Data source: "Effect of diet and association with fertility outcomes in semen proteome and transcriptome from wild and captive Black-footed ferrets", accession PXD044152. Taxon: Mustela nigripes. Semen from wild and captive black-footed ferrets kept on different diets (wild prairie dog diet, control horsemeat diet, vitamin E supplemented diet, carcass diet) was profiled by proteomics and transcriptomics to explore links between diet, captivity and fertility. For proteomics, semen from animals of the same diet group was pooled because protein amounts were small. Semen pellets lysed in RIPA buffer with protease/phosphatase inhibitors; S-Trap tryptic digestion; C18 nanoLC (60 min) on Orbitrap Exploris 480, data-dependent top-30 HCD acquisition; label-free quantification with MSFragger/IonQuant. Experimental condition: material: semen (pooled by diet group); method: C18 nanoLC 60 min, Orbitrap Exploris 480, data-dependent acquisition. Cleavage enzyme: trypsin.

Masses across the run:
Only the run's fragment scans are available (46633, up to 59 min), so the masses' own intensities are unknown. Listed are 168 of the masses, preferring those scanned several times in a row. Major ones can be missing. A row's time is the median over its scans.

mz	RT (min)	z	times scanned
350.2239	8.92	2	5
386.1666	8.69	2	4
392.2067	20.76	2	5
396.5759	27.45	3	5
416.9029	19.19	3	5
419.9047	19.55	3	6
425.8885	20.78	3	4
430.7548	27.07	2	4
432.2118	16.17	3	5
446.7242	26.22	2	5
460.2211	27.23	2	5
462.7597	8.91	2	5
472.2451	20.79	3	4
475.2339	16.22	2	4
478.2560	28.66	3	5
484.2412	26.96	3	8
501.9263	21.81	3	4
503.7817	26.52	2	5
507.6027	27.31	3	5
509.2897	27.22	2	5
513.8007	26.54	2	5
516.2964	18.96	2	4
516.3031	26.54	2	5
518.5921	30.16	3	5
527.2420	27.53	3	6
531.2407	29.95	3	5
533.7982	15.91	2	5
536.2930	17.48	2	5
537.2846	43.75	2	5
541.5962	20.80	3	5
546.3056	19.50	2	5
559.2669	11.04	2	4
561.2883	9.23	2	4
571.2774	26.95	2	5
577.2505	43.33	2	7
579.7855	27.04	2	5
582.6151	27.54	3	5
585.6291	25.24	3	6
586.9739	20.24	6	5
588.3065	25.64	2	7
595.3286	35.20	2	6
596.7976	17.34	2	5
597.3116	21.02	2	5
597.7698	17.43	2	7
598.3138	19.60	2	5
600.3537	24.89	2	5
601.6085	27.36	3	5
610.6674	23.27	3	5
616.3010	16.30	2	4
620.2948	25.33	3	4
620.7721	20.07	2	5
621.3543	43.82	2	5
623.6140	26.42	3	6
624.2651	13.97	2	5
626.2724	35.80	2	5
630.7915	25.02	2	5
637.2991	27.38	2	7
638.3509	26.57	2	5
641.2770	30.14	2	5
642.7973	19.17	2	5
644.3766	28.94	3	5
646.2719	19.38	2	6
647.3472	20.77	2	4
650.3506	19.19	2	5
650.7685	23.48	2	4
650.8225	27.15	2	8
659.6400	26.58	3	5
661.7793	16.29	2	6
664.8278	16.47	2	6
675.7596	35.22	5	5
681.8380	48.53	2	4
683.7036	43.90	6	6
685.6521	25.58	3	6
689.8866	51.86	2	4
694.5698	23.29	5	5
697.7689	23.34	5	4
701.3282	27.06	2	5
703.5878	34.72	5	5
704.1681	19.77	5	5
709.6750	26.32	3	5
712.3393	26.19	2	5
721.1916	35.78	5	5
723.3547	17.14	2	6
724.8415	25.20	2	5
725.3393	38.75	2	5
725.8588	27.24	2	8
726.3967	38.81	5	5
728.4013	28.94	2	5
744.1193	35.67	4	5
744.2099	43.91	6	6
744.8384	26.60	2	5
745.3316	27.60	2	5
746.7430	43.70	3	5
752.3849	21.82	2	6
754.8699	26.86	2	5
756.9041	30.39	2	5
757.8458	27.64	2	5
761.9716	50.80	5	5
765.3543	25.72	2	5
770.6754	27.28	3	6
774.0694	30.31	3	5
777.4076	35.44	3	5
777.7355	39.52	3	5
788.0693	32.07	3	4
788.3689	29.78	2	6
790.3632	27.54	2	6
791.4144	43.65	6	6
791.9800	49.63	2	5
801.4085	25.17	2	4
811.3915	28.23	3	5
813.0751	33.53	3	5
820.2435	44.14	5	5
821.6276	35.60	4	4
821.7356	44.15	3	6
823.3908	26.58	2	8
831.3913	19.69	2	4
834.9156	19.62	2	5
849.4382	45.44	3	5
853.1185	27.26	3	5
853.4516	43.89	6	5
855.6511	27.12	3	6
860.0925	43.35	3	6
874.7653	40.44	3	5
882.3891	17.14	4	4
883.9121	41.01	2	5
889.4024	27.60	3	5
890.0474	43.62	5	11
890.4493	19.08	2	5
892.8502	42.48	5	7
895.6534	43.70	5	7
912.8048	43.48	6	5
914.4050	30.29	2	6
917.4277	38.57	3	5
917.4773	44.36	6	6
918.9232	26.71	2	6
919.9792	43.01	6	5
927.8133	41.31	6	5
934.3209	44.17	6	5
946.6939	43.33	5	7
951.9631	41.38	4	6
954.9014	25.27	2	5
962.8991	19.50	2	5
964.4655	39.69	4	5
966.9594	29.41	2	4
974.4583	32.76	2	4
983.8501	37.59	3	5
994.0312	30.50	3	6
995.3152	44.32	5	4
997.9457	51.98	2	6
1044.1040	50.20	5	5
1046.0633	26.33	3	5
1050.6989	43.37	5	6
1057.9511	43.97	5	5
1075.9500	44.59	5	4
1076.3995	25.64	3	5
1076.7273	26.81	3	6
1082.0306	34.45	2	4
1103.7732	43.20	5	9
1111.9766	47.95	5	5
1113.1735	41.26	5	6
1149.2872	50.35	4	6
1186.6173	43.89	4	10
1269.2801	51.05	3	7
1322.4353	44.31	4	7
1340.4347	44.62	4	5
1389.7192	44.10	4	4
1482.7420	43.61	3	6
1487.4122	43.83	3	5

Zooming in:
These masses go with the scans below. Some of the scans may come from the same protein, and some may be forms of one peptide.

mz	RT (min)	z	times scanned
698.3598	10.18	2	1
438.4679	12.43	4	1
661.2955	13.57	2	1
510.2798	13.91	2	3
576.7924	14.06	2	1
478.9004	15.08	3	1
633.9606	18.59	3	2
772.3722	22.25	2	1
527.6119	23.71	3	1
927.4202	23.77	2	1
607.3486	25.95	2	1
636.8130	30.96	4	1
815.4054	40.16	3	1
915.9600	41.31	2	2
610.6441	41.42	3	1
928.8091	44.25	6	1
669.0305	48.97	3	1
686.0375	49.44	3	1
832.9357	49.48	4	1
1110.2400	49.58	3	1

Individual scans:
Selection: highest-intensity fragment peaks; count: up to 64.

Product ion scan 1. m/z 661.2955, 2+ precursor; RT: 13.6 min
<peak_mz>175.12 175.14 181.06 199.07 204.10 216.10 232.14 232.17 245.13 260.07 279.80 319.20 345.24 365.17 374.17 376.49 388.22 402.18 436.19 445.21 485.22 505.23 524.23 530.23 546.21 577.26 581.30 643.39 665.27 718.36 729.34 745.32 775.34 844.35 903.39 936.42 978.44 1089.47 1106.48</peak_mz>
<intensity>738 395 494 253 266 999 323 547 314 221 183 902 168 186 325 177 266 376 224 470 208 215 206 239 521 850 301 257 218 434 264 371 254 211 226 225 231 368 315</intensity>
Peaks accounted for: 204.10 (y2), 577.26 (y5), 978.44 (y8), 1106.48 (y9), 216.10 (b2), 445.21 (b4), 745.32 (b6), 1089.47 (y9-NH3), 199.07 (b2-NH3), 374.17 (int PFE), 402.18 (int TYH)
Interpretation: SQQTYHPFEAN, more likely than not
Source protein: Uncharacterized protein C10orf62 homolog (CUNH10orf62, A0A8U0MNQ7, Mustela putorius), if the peptide is right

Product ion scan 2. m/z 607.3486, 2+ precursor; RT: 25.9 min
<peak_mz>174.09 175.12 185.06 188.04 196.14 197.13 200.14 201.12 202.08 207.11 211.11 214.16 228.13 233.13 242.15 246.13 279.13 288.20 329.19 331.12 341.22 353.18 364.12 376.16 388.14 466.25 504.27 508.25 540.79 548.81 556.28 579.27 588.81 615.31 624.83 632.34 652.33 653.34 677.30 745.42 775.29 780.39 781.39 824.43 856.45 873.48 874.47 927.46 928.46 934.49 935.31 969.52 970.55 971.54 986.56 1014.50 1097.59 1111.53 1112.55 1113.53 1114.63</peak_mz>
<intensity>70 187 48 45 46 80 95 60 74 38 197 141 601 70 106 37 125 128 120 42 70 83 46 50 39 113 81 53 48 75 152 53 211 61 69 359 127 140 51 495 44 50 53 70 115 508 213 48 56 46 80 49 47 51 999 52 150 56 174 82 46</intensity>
Peaks accounted for: 175.12 (y1), 288.20 (y2), 504.27 (y4), 632.34 (y5), 745.42 (y6), 873.48 (y7), 986.56 (y8), 1114.63 (y9), 228.13 (b2), 341.22 (b3), 615.31 (y5-NH3), 856.45 (y7-NH3), 969.52 (y8-NH3), 1097.59 (y9-NH3), 548.81 (y9-H2O^2), 211.11 (b2-NH3), 200.14 (a2), 214.16 (int QL-CO), 242.15 (int QL)
Interpretation: VQLQLQSELR, almost certain
Source protein: Coiled-coil domain-containing protein 136 isoform X1 (CCDC136, A0A8U0ULS7, Mustela putorius)
Likely interfering peptide: NSEM(+15.99)IDPSFQWHGPR, charge 3, m/z 606.27; its peaks: 202.08 (b2), 329.19 (y3), 331.12 (b3), 466.25 (y4), 652.33 (y5), 780.39 (y6), 927.46 (y7)

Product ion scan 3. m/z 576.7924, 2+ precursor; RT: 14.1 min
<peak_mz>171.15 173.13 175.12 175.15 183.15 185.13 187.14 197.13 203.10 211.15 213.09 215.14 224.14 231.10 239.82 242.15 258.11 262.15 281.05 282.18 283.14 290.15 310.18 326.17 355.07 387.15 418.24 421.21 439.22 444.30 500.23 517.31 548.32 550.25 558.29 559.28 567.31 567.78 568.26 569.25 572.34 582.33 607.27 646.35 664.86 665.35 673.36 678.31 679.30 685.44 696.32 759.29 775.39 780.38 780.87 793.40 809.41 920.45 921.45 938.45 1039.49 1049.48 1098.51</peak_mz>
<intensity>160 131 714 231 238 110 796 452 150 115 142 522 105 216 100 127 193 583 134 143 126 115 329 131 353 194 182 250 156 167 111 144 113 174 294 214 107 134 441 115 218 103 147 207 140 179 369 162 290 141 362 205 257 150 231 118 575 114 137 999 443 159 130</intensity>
Peaks accounted for: 310.18 (y2), 439.22 (y3), 568.26 (y4), 696.32 (y5), 809.41 (y6), 938.45 (y7), 1039.49 (y8), 215.14 (b2), 421.21 (y3-H2O), 550.25 (y4-H2O), 678.31 (y5-H2O), 679.30 (y5-NH3), 920.45 (y7-H2O), 197.13 (b2-H2O), 326.17 (b3-H2O), 187.14 (a2), 567.78 (prec-H2O^2), 203.10 (int TE-CO), 213.09 (int TE-H2O), 231.10 (int TE), 242.15 (int LQ), 258.11 (int QE), 387.15 (int QEE), 500.23 (int ELQE)
Interpretation: LTELQEEYK, almost certain
Source protein: Coiled-coil domain-containing protein 136 isoform X1 (CCDC136, A0A8U0ULS7, Mustela putorius)

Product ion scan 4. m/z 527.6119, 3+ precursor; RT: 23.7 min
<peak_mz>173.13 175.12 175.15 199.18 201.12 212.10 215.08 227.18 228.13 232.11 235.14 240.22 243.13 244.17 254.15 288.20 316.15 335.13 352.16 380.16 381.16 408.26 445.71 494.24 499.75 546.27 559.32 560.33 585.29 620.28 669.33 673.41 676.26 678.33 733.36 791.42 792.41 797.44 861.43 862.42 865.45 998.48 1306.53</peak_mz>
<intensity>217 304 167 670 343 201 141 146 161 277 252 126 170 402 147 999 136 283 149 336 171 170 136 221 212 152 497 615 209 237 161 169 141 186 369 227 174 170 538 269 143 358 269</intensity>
Peaks accounted for: 175.12 (y1), 288.20 (y2), 620.28 (y5), 733.36 (y6), 861.43 (y7), 998.48 (y8), 499.75 (y8^2), 227.18 (b2), 669.33 (y11-NH3^2), 199.18 (a2)
Interpretation: LLEVQHQLC(+57.02)GDLR, almost certain
Source protein: Coiled-coil domain-containing protein 136 isoform X1 (CCDC136, A0A8U0ULS7, Mustela putorius)

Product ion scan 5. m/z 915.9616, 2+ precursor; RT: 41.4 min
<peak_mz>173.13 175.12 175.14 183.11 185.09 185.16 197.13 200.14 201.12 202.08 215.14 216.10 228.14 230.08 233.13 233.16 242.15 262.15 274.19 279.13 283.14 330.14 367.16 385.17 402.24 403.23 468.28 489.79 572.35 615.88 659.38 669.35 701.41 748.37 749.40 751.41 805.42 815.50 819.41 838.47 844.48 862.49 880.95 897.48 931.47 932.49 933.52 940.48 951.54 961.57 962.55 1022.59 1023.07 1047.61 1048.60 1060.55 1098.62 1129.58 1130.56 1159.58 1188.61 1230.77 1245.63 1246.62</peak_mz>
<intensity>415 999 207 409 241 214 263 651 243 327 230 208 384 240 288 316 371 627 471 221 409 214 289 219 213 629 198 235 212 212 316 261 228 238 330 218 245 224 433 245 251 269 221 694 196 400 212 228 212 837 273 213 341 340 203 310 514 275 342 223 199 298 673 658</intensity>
Peaks accounted for: 175.12 (y1), 748.37 (y6), 819.41 (y7), 932.49 (y8), 1060.55 (y9), 1188.61 (y10), 1245.63 (y11), 215.14 (a2)
Interpretation: EIDNLGQQLANSMLQR selected as M+1, highly likely
Source protein: Uncharacterized protein C10orf62 homolog (CUNH10orf62, A0A8U0MNQ7, Mustela putorius)

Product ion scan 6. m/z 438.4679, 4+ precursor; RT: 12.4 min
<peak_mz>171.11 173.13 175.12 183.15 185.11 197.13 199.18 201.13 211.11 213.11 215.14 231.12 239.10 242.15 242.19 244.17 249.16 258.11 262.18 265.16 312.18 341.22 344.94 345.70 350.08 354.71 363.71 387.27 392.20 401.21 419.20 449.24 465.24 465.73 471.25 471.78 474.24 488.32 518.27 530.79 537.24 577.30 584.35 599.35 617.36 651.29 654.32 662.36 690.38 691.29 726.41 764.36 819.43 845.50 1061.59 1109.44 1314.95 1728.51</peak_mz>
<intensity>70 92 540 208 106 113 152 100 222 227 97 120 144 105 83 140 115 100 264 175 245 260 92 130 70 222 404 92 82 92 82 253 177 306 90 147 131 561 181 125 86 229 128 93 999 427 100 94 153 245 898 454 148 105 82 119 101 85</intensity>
Peaks accounted for: 175.12 (y1), 312.18 (y2), 449.24 (y3), 577.30 (y4), 690.38 (y5), 345.70 (y5^2), 819.43 (y6), 474.24 (y7^2), 530.79 (y8^2), 242.19 (b2), 691.29 (b5), 401.21 (y6-H2O^2), 465.24 (y7-H2O^2), 465.73 (y7-NH3^2)
Interpretation: KLC(+57.02)C(+57.02)ELQELQHHR, almost certain
Source protein: Coiled-coil domain-containing protein 136 isoform X1 (CCDC136, A0A8U0ULS7, Mustela putorius)

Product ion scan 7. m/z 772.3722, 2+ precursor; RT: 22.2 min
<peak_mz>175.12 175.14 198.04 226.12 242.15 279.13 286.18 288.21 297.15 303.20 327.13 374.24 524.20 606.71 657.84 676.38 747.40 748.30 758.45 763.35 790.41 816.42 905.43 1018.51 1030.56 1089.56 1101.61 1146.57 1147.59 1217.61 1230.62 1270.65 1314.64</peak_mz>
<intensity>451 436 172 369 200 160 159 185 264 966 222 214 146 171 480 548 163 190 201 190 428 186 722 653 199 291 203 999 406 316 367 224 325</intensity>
Peaks accounted for: 790.41 (y7), 905.43 (y8), 1018.51 (y9), 1089.56 (y10), 1146.57 (y11), 1217.61 (y12), 1314.64 (y13), 657.84 (y13^2), 327.13 (b3), 763.35 (prec-H2O^2), 226.12 (int PAG), 242.15 (int GAI), 297.15 (int PAGA)
Interpretation: NDPAGAIDNAESLRT, almost certain
Source protein: Mitochondrial chaperone BCS1 (BCS1L, M3YYM7, Mustela putorius)

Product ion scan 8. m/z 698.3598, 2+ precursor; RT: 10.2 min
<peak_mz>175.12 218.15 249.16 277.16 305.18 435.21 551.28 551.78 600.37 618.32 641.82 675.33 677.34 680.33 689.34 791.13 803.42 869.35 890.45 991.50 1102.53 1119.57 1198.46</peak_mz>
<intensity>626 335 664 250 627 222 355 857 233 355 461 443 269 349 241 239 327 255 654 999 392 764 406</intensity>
Peaks accounted for: 175.12 (y1), 675.33 (y5), 803.42 (y6), 890.45 (y7), 991.50 (y8), 1119.57 (y9), 641.82 (y10^2), 277.16 (b2), 1102.53 (y9-NH3), 551.28 (y9-H2O^2), 551.78 (y9-NH3^2), 249.16 (a2)
Interpretation: LYQTSKEELER, almost certain
Source protein: Coiled-coil domain-containing protein 136 isoform X1 (CCDC136, A0A8U0ULS7, Mustela putorius)

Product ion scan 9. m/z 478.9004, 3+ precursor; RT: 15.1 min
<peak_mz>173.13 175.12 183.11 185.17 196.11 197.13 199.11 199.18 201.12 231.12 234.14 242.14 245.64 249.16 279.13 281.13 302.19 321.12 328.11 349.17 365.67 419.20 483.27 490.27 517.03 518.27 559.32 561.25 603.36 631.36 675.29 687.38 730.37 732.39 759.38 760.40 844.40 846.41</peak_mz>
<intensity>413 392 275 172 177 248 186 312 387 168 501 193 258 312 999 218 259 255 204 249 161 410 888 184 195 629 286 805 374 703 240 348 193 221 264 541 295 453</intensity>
Peaks accounted for: 234.14 (y2), 349.17 (y3), 561.25 (y5), 281.13 (y5^2), 675.29 (y6), 419.20 (b3), 518.27 (b4), 631.36 (b5), 760.40 (b6), 603.36 (a5)
Interpretation: FRDVLENPDDSK, almost certain
Source protein: Coiled-coil domain-containing protein 136 isoform X1 (CCDC136, A0A8U0ULS7, Mustela putorius)

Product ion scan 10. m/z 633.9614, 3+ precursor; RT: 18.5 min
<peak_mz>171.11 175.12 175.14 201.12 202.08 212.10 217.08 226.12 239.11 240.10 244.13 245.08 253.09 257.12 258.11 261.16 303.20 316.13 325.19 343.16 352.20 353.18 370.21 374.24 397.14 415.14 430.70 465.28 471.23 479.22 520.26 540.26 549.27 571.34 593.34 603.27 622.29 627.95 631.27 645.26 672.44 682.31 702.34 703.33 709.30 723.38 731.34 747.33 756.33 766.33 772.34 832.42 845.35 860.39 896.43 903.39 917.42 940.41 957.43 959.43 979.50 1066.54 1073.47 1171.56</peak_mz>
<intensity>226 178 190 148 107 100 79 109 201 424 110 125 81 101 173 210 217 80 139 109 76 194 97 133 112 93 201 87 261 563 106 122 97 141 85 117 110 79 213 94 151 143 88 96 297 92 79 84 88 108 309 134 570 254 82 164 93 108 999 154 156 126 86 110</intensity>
Peaks accounted for: 261.16 (y2), 520.26 (y4), 772.34 (y6), 903.39 (y7), 645.26 (y10^2), 709.30 (y12^2), 257.12 (b2), 370.21 (b3), 756.33 (b13^2), 244.13 (y2-NH3), 239.11 (b2-H2O), 240.10 (b2-NH3), 352.20 (b3-H2O), 353.18 (b3-NH3), 465.28 (b4-H2O), 593.34 (b6-H2O), 723.38 (b7-NH3), 979.50 (b9-H2O), 682.31 (b12-NH3^2), 747.33 (b13-H2O^2), 627.95 (prec-H2O^3), 258.11 (int GAE)
Interpretation: QQLLGAEEQMHDMQNK, almost certain
Source protein: Coiled-coil domain-containing protein 136 isoform X1 (CCDC136, A0A8U0ULS7, Mustela putorius)

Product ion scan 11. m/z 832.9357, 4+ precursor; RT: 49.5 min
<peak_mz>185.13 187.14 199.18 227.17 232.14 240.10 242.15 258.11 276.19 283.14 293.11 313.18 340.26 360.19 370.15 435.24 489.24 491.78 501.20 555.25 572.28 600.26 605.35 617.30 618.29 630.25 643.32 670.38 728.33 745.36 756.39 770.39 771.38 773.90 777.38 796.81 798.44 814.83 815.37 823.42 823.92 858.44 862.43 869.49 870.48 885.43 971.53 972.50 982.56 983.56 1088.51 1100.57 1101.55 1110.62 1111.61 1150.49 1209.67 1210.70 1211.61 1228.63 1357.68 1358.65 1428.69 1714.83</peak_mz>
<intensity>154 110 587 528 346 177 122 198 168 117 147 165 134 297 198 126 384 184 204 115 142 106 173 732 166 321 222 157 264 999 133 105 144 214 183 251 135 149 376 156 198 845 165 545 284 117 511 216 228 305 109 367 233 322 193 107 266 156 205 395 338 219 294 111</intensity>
Peaks accounted for: 232.14 (y2), 360.19 (y3), 489.24 (y4), 617.30 (y5), 745.36 (y6), 858.44 (y7), 971.53 (y8), 1100.57 (y9), 1228.63 (y10), 1357.68 (y11), 1428.69 (y12), 1714.83 (y15), 227.17 (b2), 340.26 (b3), 670.38 (b6), 798.44 (b7), 869.49 (b8), 982.56 (b9), 1110.62 (b10), 600.26 (y5-NH3), 728.33 (y6-NH3), 1211.61 (y10-NH3), 770.39 (y13-NH3^2), 1101.55 (y19-NH3^2), 199.18 (a2), 185.13 (int IA), 240.10 (int EQ-H2O), 242.15 (int LQ), 258.11 (int EQ), 293.11 (int YE), 313.18 (int IAQ)
Interpretation: LIIAQMQALQVLYEGTQAEQELLQQEQGR, almost certain
Source protein: Coiled-coil domain-containing protein 136 isoform X1 (CCDC136, A0A8U0ULS7, Mustela putorius)

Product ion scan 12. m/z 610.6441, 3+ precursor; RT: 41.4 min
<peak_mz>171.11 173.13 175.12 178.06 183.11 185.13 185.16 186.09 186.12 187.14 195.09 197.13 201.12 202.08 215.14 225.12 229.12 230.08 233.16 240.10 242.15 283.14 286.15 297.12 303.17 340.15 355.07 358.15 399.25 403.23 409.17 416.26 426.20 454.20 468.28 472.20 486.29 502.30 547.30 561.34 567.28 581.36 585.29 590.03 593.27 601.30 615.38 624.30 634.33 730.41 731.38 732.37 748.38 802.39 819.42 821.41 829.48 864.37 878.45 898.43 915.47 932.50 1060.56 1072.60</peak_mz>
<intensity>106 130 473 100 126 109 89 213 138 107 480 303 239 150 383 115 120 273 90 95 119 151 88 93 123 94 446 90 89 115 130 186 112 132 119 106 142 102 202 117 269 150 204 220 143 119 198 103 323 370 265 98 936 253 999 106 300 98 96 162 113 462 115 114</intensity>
Peaks accounted for: 175.12 (y1), 303.17 (y2), 416.26 (y3), 547.30 (y4), 634.33 (y5), 748.38 (y6), 819.42 (y7), 932.50 (y8), 1060.56 (y9), 472.20 (b4), 585.29 (b5), 898.43 (b8), 286.15 (y2-NH3), 802.39 (y7-NH3), 915.47 (y8-NH3), 225.12 (b2-H2O), 340.15 (b3-H2O), 454.20 (b4-H2O), 567.28 (b5-H2O), 624.30 (b6-H2O), 215.14 (a2), 171.11 (int LG), 185.13 (int LA), 186.09 (int GQ), 201.12 (int ID-CO), 202.08 (int NS), 229.12 (int ID), 230.08 (int DN), 242.15 (int QL)
Interpretation: EIDNLGQQLANSMLQR, almost certain
Source protein: Uncharacterized protein C10orf62 homolog (CUNH10orf62, A0A8U0MNQ7, Mustela putorius)
Likely interfering peptide: GHYTIGKEIVDLVLDR, charge 3, m/z 610.00; its peaks: 195.09 (b2), 358.15 (b3), 403.23 (y3), 502.30 (y4), 615.38 (y5), 730.41 (y6), 829.48 (y7)

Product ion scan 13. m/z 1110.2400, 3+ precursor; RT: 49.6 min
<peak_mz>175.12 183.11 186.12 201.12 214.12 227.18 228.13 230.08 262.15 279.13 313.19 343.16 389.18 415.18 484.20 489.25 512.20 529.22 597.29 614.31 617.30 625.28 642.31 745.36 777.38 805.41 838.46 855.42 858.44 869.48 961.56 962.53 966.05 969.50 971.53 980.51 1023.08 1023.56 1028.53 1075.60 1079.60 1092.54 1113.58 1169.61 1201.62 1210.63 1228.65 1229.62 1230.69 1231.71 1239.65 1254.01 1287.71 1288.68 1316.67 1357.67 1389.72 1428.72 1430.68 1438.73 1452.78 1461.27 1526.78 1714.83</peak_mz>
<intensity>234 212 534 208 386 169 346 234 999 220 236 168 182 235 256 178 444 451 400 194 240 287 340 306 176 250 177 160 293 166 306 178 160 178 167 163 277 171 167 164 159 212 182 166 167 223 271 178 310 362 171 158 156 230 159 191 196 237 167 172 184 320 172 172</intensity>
The same neutral mass as scan 11, in a different charge state and at about the same time. Shared peaks include scan 11's y5, y6, y7, y8, y10, y11, y12 and y15.
Peaks accounted for: 175.12 (y1), 489.25 (y4), 617.30 (y5), 745.36 (y6), 858.44 (y7), 971.53 (y8), 1228.65 (y10), 1357.67 (y11), 1428.72 (y12), 1714.83 (y15), 227.18 (b2), 869.48 (b8), 1210.63 (y10-H2O)
Interpretation: LIIAQMQALQVLYEGTQAEQELLQQEQGR, highly likely
Source protein: Coiled-coil domain-containing protein 136 isoform X1 (CCDC136, A0A8U0ULS7, Mustela putorius)

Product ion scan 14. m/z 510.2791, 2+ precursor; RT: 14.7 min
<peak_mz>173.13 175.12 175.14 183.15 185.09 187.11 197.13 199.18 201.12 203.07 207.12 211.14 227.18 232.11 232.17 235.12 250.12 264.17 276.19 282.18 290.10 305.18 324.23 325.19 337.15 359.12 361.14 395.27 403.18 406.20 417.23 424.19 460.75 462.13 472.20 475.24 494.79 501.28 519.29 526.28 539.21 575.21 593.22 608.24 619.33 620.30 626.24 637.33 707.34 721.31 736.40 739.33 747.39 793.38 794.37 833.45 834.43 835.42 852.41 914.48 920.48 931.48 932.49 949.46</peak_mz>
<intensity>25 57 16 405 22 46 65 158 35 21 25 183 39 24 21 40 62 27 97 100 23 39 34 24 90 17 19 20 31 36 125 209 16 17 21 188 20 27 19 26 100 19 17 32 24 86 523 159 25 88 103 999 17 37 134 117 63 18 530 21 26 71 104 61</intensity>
Peaks accounted for: 305.18 (y3), 637.33 (y6), 736.40 (y7), 833.45 (y8), 417.23 (y8^2), 920.48 (y9), 460.75 (y9^2), 187.11 (b2), 201.12 (y2-NH3), 620.30 (y6-NH3), 501.28 (prec-H2O^2)
Interpretation: VSPVQGFSAK, highly likely
Source protein: Cytochrome c oxidase subunit 4 (LOC101680163, A0A8U0RX11, Mustela putorius)
Likely interfering peptide: LSC(+57.02)PHPSEVLGSSR, charge 3, m/z 509.25; its peaks: 175.12 (y1), 406.20 (y4), 519.29 (y5), 834.43 (y8), 931.48 (y9)

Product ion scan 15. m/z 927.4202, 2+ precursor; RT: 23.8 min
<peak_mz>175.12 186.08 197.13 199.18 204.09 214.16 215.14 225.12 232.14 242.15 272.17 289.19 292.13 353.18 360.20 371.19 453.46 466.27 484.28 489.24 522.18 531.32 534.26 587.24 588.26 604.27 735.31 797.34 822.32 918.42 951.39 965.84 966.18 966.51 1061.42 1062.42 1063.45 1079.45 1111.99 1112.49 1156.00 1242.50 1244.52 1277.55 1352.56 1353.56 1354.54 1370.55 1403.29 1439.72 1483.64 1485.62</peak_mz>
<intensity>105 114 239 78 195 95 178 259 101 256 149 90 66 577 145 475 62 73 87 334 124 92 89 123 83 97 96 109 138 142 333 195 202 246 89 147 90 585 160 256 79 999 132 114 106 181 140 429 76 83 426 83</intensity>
Peaks accounted for: 175.12 (y1), 232.14 (y2), 360.20 (y3), 489.24 (y4), 604.27 (y5), 735.31 (y6), 951.39 (y8), 1079.45 (y9), 1242.50 (y10), 1370.55 (y11), 1483.64 (y12), 371.19 (b3), 484.28 (b4), 587.24 (y5-NH3), 1061.42 (y9-H2O), 1062.42 (y9-NH3), 1352.56 (y11-H2O), 1353.56 (y11-NH3), 797.34 (y13-H2O^2), 225.12 (b2-H2O), 353.18 (b3-H2O), 466.27 (b4-H2O), 215.14 (a2), 918.42 (prec-H2O^2), 214.16 (int LQ-CO), 242.15 (int LQ), 292.13 (int QY)
Interpretation: ELQLQYQESMDEQGR, almost certain
Source protein: Coiled-coil domain-containing protein 136 isoform X1 (CCDC136, A0A8U0ULS7, Mustela putorius)

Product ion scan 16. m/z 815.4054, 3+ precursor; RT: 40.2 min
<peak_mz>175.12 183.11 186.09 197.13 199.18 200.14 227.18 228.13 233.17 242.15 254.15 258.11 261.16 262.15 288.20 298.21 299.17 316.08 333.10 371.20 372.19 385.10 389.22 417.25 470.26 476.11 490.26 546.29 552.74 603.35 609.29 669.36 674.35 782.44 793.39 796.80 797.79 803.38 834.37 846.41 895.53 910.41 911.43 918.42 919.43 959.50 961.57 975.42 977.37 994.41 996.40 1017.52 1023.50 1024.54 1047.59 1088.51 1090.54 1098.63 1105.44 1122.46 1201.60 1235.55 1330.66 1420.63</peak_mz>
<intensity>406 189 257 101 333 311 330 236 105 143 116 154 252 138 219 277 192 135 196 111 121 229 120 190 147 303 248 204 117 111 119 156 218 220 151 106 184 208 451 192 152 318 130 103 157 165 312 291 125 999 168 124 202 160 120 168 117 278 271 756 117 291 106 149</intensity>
Peaks accounted for: 175.12 (y1), 288.20 (y2), 417.25 (y3), 546.29 (y4), 674.35 (y5), 834.37 (y6), 994.41 (y7), 1122.46 (y8), 1235.55 (y9), 1420.63 (y11), 227.18 (b2), 298.21 (b3), 782.44 (b7), 895.53 (b8), 1105.44 (y8-NH3), 552.74 (y8-H2O^2), 199.18 (a2), 186.09 (int GQ), 200.14 (int VQ-CO), 228.13 (int VQ), 242.15 (int QL), 258.11 (int QE), 299.17 (int AVQ)
Interpretation: LLAVQEQLEGQLQC(+57.02)C(+57.02)QEELR, almost certain
Source protein: Coiled-coil domain-containing protein 136 isoform X1 (CCDC136, A0A8U0ULS7, Mustela putorius)

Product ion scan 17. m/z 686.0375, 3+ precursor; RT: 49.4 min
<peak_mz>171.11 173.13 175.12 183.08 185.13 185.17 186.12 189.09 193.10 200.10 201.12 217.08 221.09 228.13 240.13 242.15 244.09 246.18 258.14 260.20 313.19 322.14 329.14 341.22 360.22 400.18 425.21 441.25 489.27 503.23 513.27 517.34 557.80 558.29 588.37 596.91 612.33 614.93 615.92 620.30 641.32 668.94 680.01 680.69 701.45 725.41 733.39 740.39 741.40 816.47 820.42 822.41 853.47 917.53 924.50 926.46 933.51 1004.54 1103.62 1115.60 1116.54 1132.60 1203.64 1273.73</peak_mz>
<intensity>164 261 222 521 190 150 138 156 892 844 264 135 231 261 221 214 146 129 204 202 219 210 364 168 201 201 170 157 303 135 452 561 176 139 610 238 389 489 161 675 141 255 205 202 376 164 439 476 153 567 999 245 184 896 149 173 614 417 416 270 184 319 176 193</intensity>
Peaks accounted for: 246.18 (y2), 360.22 (y3), 489.27 (y4), 620.30 (y5), 733.39 (y6), 820.42 (y7), 933.51 (y8), 1004.54 (y9), 1132.60 (y10), 1203.64 (y11), 200.10 (b2), 329.14 (b3), 400.18 (b4), 513.27 (b5), 612.33 (b6), 740.39 (b7), 853.47 (b8), 924.50 (b9), 557.80 (y10-H2O^2), 558.29 (y10-NH3^2), 183.08 (b2-NH3), 173.13 (int LS-CO), 185.13 (int AL), 201.12 (int LS), 228.13 (int VQ), 242.15 (int QL), 244.09 (int EN), 313.19 (int QLA), 341.22 (int LVQ)
Interpretation: AQEALVQLAQALSLMENVK, highly likely
Source protein: Perilipin (PLIN3, M3Y1M0, Mustela putorius)
Likely interfering peptide: GYTSWAIGLSVTDLAGSILK, charge 3, m/z 684.71; its peaks: 221.09 (b2), 322.14 (b3), 588.37 (y6), 701.45 (y7), 816.47 (y8), 917.53 (y9), 1103.62 (y11), 1273.73 (y13)

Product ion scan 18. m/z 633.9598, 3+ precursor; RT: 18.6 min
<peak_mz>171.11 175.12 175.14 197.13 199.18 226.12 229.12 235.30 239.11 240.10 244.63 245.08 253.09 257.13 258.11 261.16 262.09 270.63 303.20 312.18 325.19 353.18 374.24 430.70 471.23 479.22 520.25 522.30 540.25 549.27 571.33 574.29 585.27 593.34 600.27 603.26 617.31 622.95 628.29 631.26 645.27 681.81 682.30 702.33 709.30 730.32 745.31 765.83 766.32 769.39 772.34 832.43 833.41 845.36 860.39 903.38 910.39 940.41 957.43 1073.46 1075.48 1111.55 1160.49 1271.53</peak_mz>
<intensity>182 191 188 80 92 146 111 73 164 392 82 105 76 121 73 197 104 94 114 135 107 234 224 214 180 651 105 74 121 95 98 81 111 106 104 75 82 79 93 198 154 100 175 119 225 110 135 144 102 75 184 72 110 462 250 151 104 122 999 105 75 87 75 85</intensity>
Same precursor as scan 10 and at about the same time. Recurring here: scan 10's b2, y2, y4, y6, y7, y10^2 and y12^2.
Peaks accounted for: 261.16 (y2), 520.25 (y4), 772.34 (y6), 903.38 (y7), 1160.49 (y9), 645.27 (y10^2), 709.30 (y12^2), 765.83 (y13^2), 257.13 (b2), 1271.53 (y10-H2O), 239.11 (b2-H2O), 240.10 (b2-NH3), 353.18 (b3-NH3), 522.30 (b5-H2O), 593.34 (b6-H2O), 681.81 (b12-H2O^2), 682.30 (b12-NH3^2), 628.29 (prec-NH3^3), 258.11 (int GAE)
Interpretation: QQLLGAEEQMHDMQNK, almost certain
Source protein: Coiled-coil domain-containing protein 136 isoform X1 (CCDC136, A0A8U0ULS7, Mustela putorius)

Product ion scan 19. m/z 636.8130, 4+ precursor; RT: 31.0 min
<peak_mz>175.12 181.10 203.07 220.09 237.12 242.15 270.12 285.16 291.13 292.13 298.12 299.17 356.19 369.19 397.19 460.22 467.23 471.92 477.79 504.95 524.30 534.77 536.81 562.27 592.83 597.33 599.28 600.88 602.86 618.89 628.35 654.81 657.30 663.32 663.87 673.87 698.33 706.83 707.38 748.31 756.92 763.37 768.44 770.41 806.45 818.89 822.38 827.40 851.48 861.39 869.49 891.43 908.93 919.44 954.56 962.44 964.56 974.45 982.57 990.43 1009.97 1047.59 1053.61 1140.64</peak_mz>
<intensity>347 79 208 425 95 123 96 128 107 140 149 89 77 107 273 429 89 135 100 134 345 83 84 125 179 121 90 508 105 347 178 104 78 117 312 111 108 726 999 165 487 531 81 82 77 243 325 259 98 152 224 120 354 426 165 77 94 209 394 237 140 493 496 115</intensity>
Peaks accounted for: 175.12 (y1), 599.28 (y9^2), 663.32 (y10^2), 706.83 (y11^2), 763.37 (y12^2), 827.40 (y13^2), 908.93 (y14^2), 974.45 (y15^2), 1009.97 (y16^2), 242.15 (b2), 299.17 (b3), 597.33 (b6), 654.81 (y10-NH3^2), 818.89 (y13-NH3^2), 285.16 (int QGV), 356.19 (int GVQA)
Interpretation: LQGVQAMYQLSQEEHDRLQDR, almost certain
Source protein: Coiled-coil domain-containing protein 136 isoform X1 (CCDC136, A0A8U0ULS7, Mustela putorius)

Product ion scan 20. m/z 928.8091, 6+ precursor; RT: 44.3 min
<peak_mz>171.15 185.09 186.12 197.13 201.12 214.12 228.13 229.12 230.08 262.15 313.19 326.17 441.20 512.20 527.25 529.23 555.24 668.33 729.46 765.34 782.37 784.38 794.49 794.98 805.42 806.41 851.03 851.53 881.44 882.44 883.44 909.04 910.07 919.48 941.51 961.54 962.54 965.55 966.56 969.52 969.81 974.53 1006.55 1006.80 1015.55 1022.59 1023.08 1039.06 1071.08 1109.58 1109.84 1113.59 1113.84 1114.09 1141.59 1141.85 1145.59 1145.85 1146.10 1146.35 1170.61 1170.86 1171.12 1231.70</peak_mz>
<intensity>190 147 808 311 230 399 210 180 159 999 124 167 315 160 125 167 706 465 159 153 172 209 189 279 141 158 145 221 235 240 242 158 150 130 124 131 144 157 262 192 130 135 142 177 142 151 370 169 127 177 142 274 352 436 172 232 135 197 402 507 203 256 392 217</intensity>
Peaks accounted for: no ion series assigned
Interpretation: no peptide assigned

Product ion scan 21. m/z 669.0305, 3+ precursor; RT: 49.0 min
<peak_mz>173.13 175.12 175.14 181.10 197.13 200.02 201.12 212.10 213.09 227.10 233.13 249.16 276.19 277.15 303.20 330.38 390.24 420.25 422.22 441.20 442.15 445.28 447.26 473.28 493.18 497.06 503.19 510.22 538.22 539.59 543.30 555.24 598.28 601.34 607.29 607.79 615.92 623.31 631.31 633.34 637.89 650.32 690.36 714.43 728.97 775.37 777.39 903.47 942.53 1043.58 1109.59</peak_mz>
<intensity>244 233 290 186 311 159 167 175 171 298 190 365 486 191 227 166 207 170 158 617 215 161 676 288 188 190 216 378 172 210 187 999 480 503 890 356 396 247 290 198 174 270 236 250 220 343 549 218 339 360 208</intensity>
Peaks accounted for: 175.12 (y1), 473.28 (y4), 601.34 (y5), 714.43 (y6), 942.53 (y8), 1043.58 (y9), 277.15 (b2), 390.24 (b3), 249.16 (a2)
Interpretation: LYIVMEAAATDLLQAVQR, highly likely
Source protein: Testis-specific serine/threonine-protein kinase 6 (TSSK6, M3Z7H1, Mustela putorius)

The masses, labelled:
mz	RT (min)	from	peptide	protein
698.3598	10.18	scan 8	LYQTSKEELER	CCDC136
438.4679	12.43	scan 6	KLC(+57.02)C(+57.02)ELQELQHHR	CCDC136
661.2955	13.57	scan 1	SQQTYHPFEAN (uncertain)	CUNH10orf62, if the peptide is right
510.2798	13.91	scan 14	VSPVQGFSAK	Cytochrome c oxidase subunit 4 (A0A8U0RX11)
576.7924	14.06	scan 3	LTELQEEYK	CCDC136
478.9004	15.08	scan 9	FRDVLENPDDSK	CCDC136
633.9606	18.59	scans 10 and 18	QQLLGAEEQMHDMQNK	CCDC136
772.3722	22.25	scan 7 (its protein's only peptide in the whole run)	NDPAGAIDNAESLRT	BCS1L (rests on one peptide)
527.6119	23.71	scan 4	LLEVQHQLC(+57.02)GDLR	CCDC136
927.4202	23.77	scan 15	ELQLQYQESMDEQGR	CCDC136
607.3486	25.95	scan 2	VQLQLQSELR	CCDC136
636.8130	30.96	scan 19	LQGVQAMYQLSQEEHDRLQDR	CCDC136
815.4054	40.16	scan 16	LLAVQEQLEGQLQC(+57.02)C(+57.02)QEELR	CCDC136
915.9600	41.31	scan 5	EIDNLGQQLANSMLQR selected as M+1	CUNH10orf62
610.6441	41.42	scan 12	EIDNLGQQLANSMLQR	CUNH10orf62
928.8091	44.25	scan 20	unlabelled	-
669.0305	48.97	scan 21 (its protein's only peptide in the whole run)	LYIVMEAAATDLLQAVQR	TSSK6 (rests on one peptide)
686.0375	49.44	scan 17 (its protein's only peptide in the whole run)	AQEALVQLAQALSLMENVK	PLIN3 (rests on one peptide)
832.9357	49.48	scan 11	LIIAQMQALQVLYEGTQAEQELLQQEQGR	CCDC136
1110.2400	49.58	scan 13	LIIAQMQALQVLYEGTQAEQELLQQEQGR	CCDC136

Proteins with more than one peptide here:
- Scans 2, 3, 4, 6, 8, 9, 10, 11, 13, 15, 16, 18 and 19: 11 peptides of Coiled-coil domain-containing protein 136 isoform X1 (CCDC136, A0A8U0ULS7, Mustela putorius). These scans cover residues 347-362, 365-377, 437-446, 485-497, 533-543, 589-597, 700-711, 725-753, 900-920 and 996-1030 of its 1218 residues.